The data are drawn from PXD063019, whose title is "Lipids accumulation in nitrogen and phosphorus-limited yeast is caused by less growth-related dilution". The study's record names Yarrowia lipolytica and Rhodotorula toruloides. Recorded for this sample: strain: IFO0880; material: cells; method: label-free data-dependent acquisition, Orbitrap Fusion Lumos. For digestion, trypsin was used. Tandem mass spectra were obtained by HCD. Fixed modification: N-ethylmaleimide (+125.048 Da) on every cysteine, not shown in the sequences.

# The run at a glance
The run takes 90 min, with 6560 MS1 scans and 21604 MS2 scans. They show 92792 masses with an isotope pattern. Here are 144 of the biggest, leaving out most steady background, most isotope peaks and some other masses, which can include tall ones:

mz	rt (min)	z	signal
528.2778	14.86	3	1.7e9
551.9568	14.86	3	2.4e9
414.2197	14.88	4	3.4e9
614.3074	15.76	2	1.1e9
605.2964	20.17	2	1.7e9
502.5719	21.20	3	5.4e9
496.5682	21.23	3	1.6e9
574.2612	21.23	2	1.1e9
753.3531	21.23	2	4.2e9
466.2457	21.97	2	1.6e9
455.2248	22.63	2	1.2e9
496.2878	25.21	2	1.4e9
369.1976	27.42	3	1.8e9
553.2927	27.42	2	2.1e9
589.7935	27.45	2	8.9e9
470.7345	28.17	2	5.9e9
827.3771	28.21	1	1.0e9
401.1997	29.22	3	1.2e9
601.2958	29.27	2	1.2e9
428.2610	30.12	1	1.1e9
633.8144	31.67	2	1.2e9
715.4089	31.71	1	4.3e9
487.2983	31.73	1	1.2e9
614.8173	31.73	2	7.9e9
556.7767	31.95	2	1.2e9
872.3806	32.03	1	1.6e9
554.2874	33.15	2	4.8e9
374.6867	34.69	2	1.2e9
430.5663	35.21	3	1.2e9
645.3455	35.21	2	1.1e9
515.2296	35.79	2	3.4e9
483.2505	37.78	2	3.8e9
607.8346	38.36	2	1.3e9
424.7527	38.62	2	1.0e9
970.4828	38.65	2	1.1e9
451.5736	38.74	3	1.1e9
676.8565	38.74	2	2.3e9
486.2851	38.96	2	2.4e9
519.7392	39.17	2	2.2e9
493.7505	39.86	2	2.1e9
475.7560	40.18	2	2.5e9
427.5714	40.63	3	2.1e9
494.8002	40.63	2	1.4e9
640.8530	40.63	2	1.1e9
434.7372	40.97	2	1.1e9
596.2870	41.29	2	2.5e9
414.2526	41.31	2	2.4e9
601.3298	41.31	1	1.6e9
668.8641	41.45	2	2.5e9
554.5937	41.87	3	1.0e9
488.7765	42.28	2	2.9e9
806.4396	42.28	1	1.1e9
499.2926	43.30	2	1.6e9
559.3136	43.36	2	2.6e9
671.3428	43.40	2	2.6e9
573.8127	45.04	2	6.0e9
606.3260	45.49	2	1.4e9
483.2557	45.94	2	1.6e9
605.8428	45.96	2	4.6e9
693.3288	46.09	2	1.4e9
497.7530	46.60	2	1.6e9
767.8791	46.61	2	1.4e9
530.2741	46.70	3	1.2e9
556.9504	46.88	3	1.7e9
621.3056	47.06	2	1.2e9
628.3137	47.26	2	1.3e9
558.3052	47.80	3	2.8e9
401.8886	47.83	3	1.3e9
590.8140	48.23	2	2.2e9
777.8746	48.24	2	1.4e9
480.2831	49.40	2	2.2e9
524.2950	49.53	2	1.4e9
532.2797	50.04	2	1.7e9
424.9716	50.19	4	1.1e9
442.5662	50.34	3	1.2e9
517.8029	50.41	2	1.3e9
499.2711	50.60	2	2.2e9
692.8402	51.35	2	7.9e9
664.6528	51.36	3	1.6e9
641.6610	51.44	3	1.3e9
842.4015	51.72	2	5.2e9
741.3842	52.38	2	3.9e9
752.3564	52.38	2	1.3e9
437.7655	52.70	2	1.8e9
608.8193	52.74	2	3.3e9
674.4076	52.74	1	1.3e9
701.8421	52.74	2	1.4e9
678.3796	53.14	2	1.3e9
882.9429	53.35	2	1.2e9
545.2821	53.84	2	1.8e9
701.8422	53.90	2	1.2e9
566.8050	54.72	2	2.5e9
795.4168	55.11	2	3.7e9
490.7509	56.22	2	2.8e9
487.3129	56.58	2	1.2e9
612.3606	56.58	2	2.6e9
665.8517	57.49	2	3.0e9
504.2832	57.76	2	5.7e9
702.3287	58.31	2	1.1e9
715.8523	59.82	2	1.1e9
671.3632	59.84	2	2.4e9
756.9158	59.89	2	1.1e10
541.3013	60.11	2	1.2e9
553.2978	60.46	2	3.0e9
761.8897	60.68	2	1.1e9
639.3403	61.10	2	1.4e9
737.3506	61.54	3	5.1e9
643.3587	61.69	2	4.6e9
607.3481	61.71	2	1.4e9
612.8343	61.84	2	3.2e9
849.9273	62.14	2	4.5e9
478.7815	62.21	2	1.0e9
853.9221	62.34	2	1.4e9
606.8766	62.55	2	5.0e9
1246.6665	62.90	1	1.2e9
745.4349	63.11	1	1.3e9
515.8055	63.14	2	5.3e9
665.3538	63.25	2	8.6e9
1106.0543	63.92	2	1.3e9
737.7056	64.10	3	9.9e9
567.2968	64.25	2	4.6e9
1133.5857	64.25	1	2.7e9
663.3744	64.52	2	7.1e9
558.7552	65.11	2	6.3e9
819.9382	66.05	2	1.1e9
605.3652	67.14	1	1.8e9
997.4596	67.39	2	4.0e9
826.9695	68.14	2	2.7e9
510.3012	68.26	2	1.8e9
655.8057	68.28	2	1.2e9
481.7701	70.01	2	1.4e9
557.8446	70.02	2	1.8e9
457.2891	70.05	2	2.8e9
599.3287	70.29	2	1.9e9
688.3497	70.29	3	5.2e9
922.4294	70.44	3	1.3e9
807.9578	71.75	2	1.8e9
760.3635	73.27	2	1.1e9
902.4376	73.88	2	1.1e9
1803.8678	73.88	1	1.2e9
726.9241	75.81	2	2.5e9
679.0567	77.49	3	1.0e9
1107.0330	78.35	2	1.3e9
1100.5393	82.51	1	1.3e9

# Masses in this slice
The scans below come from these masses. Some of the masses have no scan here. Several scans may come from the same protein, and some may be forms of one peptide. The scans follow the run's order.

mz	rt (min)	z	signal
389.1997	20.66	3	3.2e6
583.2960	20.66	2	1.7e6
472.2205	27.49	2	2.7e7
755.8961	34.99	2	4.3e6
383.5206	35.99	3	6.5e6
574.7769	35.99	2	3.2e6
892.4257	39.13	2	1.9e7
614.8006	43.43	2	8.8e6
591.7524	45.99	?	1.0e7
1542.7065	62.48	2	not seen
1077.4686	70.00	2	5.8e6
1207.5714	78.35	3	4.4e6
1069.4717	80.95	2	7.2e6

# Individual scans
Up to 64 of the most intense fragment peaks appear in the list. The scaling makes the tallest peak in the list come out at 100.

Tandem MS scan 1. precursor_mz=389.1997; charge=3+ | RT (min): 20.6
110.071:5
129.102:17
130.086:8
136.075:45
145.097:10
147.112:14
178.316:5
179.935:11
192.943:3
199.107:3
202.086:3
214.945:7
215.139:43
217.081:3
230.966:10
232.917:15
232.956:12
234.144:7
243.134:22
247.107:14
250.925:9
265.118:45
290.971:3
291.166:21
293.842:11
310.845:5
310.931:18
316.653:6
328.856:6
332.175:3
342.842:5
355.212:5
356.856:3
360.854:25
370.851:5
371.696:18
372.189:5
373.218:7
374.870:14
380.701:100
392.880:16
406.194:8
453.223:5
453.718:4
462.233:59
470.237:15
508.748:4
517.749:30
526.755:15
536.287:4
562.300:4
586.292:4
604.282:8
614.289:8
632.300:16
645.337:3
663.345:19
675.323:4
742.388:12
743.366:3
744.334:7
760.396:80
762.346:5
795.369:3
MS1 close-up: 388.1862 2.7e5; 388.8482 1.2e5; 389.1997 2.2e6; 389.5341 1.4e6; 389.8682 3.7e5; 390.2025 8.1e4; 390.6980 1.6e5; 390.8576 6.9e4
Peaks accounted for:
147.112	y1+
234.144	y2+
291.166	y3+
562.300	y5+
663.345	y6+
332.175	y6++
462.233	y8++
526.755	y9++
243.134	b2+
406.194	b3+
760.396	b6+
380.701	b6++
129.102	y1-H2O+
130.086	y1-NH3+
645.337	y6-H2O+
453.223	y8-H2O++
453.718	y8-NH3++
517.749	y9-H2O++
586.292	b5-H2O+
742.388	b6-H2O+
743.366	b6-NH3+
371.696	b6-H2O++
372.189	b6-NH3++
215.139	a2+
199.107	int(PT)
355.212	int(PTR)
470.237	int(PTRD)
614.289	int(PTRDGS)
136.075	Imm-Y
Ranked matches:
#1 IEYPTRDGSK: very strong
Source protein: Peptidase S9, prolyl oligopeptidase (FGENESH: predicted gene_3.39, A0A0K3CAQ3)

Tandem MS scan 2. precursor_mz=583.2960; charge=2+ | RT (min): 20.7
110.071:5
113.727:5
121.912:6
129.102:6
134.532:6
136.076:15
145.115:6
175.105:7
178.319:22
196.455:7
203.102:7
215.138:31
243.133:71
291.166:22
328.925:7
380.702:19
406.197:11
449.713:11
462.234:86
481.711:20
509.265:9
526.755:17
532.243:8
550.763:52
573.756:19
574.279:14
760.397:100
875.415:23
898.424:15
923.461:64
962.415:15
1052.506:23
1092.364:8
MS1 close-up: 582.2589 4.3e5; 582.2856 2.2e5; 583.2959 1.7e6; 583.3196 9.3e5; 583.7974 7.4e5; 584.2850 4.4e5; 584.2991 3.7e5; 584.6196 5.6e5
Same neutral mass as scan 1, in a different charge state and at about the same time. Recurring here: scan 1's b2+, b3+, b6+, b6++, y3+, y8++ and y9++.
Peaks accounted for:
291.166	y3+
923.461	y8+
462.234	y8++
1052.506	y9+
526.755	y9++
243.133	b2+
406.197	b3+
760.397	b6+
380.702	b6++
875.415	b7+
129.102	y1-H2O+
215.138	a2+
136.076	Imm-Y
Ranked matches:
#1 IEYPTRDGSK: very strong
Source protein: Peptidase S9, prolyl oligopeptidase (FGENESH: predicted gene_3.39, A0A0K3CAQ3)

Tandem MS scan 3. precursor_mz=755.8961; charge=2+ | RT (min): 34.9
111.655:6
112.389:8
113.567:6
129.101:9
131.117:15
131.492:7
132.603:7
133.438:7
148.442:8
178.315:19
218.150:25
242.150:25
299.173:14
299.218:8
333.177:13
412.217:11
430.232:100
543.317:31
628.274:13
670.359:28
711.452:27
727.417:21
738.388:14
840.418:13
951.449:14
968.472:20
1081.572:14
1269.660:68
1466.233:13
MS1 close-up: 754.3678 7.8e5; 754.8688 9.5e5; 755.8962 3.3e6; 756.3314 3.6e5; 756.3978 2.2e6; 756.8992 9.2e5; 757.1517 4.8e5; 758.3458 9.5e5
Peaks accounted for:
218.150	y2+
333.177	y3+
430.232	y4+
543.317	y5+
1269.660	y12+
242.150	b2+
299.173	b3+
968.472	b9+
1081.572	b10+
129.101	y1-H2O+
412.217	y4-H2O+
951.449	b9-NH3+
Ranked matches:
#1 LQGGQQEQVLPDAK: strong
Source protein: Peptidase S9, prolyl oligopeptidase (FGENESH: predicted gene_3.39, A0A0K3CAQ3)

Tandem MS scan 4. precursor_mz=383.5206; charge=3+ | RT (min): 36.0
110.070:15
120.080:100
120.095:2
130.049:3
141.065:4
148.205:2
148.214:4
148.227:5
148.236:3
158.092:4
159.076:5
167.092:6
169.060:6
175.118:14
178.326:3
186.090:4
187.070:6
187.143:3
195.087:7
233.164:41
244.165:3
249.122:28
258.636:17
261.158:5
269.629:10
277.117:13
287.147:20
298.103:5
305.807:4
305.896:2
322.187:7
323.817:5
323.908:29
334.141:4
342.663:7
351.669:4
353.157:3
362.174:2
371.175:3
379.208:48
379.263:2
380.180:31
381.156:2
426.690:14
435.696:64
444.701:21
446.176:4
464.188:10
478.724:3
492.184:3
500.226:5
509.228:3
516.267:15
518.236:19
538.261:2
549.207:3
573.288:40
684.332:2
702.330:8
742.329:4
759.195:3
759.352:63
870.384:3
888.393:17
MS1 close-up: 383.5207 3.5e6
Peaks accounted for:
175.118	y1+
322.187	y2+
379.208	y3+
516.267	y4+
258.636	y4++
573.288	y5+
287.147	y5++
702.330	y6+
351.669	y6++
759.352	y7+
380.180	y7++
888.393	y8+
444.701	y8++
518.236	y9++
261.158	b2+
158.092	y1-NH3+
342.663	y6-H2O++
742.329	y7-NH3+
371.175	y7-H2O++
870.384	y8-H2O+
435.696	y8-H2O++
509.228	y9-H2O++
233.164	a2+
159.076	int(EG-CO)
167.092	int(GH-CO)
169.060	int(EG-H2O)
187.070	int(EG)
195.087	int(GH)
249.122	int(FE-CO)
277.117	int(FE)
334.141	int(FEG)
110.070	Imm-H
120.080	Imm-F
Ranked matches:
#1 LFEGEGHGFR: very strong
Source protein: Peptidase S9, prolyl oligopeptidase (FGENESH: predicted gene_3.39, A0A0K3CAQ3)

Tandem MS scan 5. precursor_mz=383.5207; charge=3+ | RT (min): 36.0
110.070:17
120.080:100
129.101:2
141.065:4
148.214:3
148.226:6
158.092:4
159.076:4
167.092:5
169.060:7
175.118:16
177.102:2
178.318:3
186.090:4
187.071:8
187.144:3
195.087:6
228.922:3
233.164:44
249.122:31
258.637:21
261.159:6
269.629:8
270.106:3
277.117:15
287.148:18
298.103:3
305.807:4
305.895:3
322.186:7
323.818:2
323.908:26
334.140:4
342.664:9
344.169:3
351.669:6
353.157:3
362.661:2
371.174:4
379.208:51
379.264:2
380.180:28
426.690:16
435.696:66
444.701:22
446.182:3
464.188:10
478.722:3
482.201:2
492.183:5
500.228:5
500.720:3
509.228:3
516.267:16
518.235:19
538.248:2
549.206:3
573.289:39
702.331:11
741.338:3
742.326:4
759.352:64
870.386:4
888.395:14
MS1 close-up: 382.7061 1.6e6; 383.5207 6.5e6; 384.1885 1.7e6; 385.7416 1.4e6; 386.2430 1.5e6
The same precursor as scan 4 and at about the same time. The peaks in common include that scan's y5++, y6+, y6++, y7+, y7++, y8+, y8++ and y9++.
Peaks accounted for:
175.118	y1+
322.186	y2+
379.208	y3+
516.267	y4+
258.637	y4++
573.289	y5+
287.148	y5++
702.331	y6+
351.669	y6++
759.352	y7+
380.180	y7++
888.395	y8+
444.701	y8++
518.235	y9++
261.159	b2+
158.092	y1-NH3+
342.664	y6-H2O++
741.338	y7-H2O+
742.326	y7-NH3+
371.174	y7-H2O++
870.386	y8-H2O+
435.696	y8-H2O++
509.228	y9-H2O++
233.164	a2+
159.076	int(EG-CO)
167.092	int(GH-CO)
169.060	int(EG-H2O)
187.071	int(EG)
195.087	int(GH)
249.122	int(FE-CO)
277.117	int(FE)
334.140	int(FEG)
110.070	Imm-H
120.080	Imm-F
Ranked matches:
#1 LFEGEGHGFR: very strong
Source protein: Peptidase S9, prolyl oligopeptidase (FGENESH: predicted gene_3.39, A0A0K3CAQ3)

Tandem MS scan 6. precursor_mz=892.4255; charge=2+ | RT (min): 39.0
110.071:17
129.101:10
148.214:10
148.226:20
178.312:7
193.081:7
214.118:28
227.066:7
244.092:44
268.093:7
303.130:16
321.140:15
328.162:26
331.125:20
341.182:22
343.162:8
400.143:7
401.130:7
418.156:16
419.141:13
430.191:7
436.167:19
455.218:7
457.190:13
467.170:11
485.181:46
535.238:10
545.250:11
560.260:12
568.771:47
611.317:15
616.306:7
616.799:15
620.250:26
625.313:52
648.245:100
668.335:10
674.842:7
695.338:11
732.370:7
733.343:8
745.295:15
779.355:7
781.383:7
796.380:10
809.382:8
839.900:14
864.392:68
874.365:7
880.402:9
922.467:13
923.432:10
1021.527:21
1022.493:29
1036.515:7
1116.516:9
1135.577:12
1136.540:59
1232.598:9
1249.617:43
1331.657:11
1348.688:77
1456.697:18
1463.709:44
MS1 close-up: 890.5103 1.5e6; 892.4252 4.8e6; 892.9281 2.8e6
Peaks accounted for:
193.081	y2+
321.140	y3+
436.167	y4+
535.238	y5+
1116.516	y11+
1456.697	y14+
214.118	b2+
328.162	b3+
668.335	b6+
880.402	b8+
1022.493	b10+
1136.540	b11+
568.771	b11++
1249.617	b12+
625.313	b12++
1348.688	b13+
674.842	b13++
1463.709	b14+
732.370	b14++
796.380	b15++
839.900	b16++
303.130	y3-H2O+
418.156	y4-H2O+
419.141	y4-NH3+
560.260	b11-NH3++
1232.598	b12-NH3+
616.306	b12-H2O++
616.799	b12-NH3++
1331.657	b13-NH3+
244.092	int(DQ)
331.125	int(DQS)
341.182	int(PDK)
343.162	int(VDQ)
430.191	int(VDQS)
Ranked matches:
#1 VNNPDKPDAANLVDQSS: very strong
Source protein: Peptidase S9, prolyl oligopeptidase (FGENESH: predicted gene_3.39, A0A0K3CAQ3)

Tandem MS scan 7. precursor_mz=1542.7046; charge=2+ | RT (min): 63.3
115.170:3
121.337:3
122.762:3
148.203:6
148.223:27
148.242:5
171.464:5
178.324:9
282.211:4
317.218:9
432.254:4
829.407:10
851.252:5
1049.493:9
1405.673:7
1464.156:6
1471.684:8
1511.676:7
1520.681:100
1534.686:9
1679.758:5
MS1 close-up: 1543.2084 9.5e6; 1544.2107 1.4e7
Peaks accounted for: none made
Ranked matches: not identified

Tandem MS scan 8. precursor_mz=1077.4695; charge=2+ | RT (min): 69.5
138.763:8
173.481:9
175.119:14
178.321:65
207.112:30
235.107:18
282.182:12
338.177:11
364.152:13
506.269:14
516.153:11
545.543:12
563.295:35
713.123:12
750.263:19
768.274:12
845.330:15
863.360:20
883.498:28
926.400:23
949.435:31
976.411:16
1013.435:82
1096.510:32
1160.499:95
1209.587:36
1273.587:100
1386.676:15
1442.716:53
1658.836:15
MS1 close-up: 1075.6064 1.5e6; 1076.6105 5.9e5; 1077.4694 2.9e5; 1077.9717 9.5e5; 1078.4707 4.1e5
Peaks accounted for:
175.119	y1+
338.177	y2+
506.269	y4+
563.295	y5+
926.400	y8+
1013.435	y9+
1160.499	y10+
1273.587	y11+
1386.676	y12+
235.107	b2+
364.152	b3+
768.274	b7+
949.435	y9-CH4SO+
1096.510	y10-CH4SO+
1209.587	y11-CH4SO+
750.263	b7-H2O+
976.411	b9-H2O+
207.112	a2+
Ranked matches:
#1 SFESDDSILFSSM[Oxidation]EGPAYR: very strong
Source protein: Peptidase S9, prolyl oligopeptidase (FGENESH: predicted gene_3.39, A0A0K3CAQ3)

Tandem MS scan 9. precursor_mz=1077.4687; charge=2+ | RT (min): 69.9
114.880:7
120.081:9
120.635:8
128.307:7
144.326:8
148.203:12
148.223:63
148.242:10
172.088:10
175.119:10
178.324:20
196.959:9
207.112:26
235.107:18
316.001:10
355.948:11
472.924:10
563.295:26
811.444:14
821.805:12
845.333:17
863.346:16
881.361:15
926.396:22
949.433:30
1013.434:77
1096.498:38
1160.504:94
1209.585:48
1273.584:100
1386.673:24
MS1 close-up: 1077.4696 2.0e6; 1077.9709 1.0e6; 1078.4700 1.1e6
Same precursor as scan 8 and at about the same time. The peaks in common include that scan's b2+, y1+, y5+, y8+, y9+, y10+, y11+ and y12+.
Peaks accounted for:
175.119	y1+
563.295	y5+
926.396	y8+
1013.434	y9+
1160.504	y10+
1273.584	y11+
1386.673	y12+
235.107	b2+
881.361	b8+
949.433	y9-CH4SO+
1209.585	y11-CH4SO+
863.346	b8-H2O+
207.112	a2+
120.081	Imm-F
Ranked matches:
#1 SFESDDSILFSSM[Oxidation]EGPAYR: strong
Source protein: Peptidase S9, prolyl oligopeptidase (FGENESH: predicted gene_3.39, A0A0K3CAQ3)

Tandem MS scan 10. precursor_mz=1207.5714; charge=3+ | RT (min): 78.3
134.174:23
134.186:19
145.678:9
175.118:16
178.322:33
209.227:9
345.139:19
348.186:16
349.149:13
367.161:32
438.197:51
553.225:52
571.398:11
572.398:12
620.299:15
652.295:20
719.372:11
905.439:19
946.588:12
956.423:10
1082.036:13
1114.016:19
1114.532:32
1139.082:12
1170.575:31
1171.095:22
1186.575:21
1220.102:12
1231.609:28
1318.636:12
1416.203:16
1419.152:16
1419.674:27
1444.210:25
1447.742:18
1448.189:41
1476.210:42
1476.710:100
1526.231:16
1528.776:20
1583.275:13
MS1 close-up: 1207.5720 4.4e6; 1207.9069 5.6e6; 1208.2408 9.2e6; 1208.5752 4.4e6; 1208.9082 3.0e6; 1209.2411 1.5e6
Peaks accounted for:
348.186	y4+
620.299	y7+
719.372	y8+
905.439	y9+
1231.609	y12+
1318.636	y13+
1528.776	y15+
1114.016	y21++
1170.575	y22++
1220.102	y23++
1476.210	y28++
1583.275	y30++
1082.036	y21-CH4SO++
1444.210	y28-CH4SO++
367.161	b4-H2O+
438.197	b5-H2O+
553.225	b6-H2O+
652.295	b7-H2O+
1186.575	b23-H2O++
345.139	int(TGAD)
1476.710	y28++ isotope
Ranked matches:
#1 EPTGADVGGPDWVLGQQTHM[Oxidation]PLSPTQWVSNASGGK: strong
Source protein: Peptidase S9, prolyl oligopeptidase (FGENESH: predicted gene_3.39, A0A0K3CAQ3)

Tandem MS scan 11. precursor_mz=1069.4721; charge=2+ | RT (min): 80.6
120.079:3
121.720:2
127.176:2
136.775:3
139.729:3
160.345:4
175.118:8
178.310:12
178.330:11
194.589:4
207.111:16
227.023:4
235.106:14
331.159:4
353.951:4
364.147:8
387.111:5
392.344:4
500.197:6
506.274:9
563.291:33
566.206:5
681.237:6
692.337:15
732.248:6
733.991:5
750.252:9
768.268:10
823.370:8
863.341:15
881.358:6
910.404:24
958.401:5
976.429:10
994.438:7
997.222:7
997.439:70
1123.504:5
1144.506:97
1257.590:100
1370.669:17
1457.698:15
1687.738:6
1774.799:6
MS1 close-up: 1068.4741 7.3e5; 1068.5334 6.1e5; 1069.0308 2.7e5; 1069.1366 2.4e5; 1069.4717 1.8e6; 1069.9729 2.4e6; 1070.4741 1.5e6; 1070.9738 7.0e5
Relative to scan 9, the neutral mass is about 15.99 Da lighter. Shared peaks include that scan's b2+, b8+, y1+ and y5+. Moved by the same mass: that scan's y8+ to 910.404, y9+ to 997.439, y10+ to 1144.506, y11+ to 1257.590, y12+ to 1370.669.
Peaks accounted for:
175.118	y1+
506.274	y4+
563.291	y5+
692.337	y6+
823.370	y7+
910.404	y8+
997.439	y9+
1144.506	y10+
1257.590	y11+
1370.669	y12+
1457.698	y13+
1687.738	y15+
1774.799	y16+
235.106	b2+
364.147	b3+
566.206	b5+
681.237	b6+
768.268	b7+
881.358	b8+
994.438	b9+
750.252	b7-H2O+
863.341	b8-H2O+
976.429	b9-H2O+
1123.504	b10-H2O+
207.111	a2+
120.079	Imm-F
Ranked matches:
#1 SFESDDSILFSSMEGPAYR: very strong
Source protein: Peptidase S9, prolyl oligopeptidase (FGENESH: predicted gene_3.39, A0A0K3CAQ3)

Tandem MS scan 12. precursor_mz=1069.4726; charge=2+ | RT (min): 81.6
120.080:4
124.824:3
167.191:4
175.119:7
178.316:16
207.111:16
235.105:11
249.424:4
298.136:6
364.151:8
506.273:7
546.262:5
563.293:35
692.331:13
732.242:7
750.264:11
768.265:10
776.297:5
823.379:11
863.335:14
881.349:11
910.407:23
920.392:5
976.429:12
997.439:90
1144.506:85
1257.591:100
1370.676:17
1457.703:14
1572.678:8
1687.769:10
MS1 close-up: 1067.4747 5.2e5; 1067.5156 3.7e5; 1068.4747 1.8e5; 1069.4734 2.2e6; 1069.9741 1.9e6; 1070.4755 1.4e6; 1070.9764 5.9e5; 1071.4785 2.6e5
The same precursor as scan 11. Shared peaks include scan 11's y7+, y8+, y9+, y10+, y11+, y12+, y13+ and y15+.
Peaks accounted for:
175.119	y1+
506.273	y4+
563.293	y5+
692.331	y6+
823.379	y7+
910.407	y8+
997.439	y9+
1144.506	y10+
1257.591	y11+
1370.676	y12+
1457.703	y13+
1687.769	y15+
235.105	b2+
364.151	b3+
768.265	b7+
881.349	b8+
546.262	y5-NH3+
750.264	b7-H2O+
863.335	b8-H2O+
976.429	b9-H2O+
207.111	a2+
120.080	Imm-F
Ranked matches:
#1 SFESDDSILFSSMEGPAYR: very strong
Source protein: Peptidase S9, prolyl oligopeptidase (FGENESH: predicted gene_3.39, A0A0K3CAQ3)

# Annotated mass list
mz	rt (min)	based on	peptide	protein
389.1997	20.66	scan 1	IEYPTRDGSK	Peptidase S9, prolyl oligopeptidase (A0A0K3CAQ3)
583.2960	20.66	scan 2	IEYPTRDGSK	Peptidase S9, prolyl oligopeptidase (A0A0K3CAQ3)
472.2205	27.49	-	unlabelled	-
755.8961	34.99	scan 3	LQGGQQEQVLPDAK	Peptidase S9, prolyl oligopeptidase (A0A0K3CAQ3)
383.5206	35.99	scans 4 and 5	LFEGEGHGFR	Peptidase S9, prolyl oligopeptidase (A0A0K3CAQ3)
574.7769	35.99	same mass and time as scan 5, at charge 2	LFEGEGHGFR	Peptidase S9, prolyl oligopeptidase (A0A0K3CAQ3)
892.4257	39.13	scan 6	VNNPDKPDAANLVDQSS	Peptidase S9, prolyl oligopeptidase (A0A0K3CAQ3)
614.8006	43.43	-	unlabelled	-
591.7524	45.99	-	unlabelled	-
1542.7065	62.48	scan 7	unlabelled	-
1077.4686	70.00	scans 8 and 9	SFESDDSILFSSM[Oxidation]EGPAYR	Peptidase S9, prolyl oligopeptidase (A0A0K3CAQ3)
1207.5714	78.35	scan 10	EPTGADVGGPDWVLGQQTHM[Oxidation]PLSPTQWVSNASGGK	Peptidase S9, prolyl oligopeptidase (A0A0K3CAQ3)
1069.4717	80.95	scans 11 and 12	SFESDDSILFSSMEGPAYR	Peptidase S9, prolyl oligopeptidase (A0A0K3CAQ3)

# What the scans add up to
- Scans 1, 2, 3, 4, 5, 6, 8, 9, 10, 11 and 12: 6 peptides of Peptidase S9, prolyl oligopeptidase (FGENESH: predicted gene_3.39, A0A0K3CAQ3). These scans cover residues 60-73, 89-107, 220-236, 292-326, 407-416 and 619-628 of its 654 residues.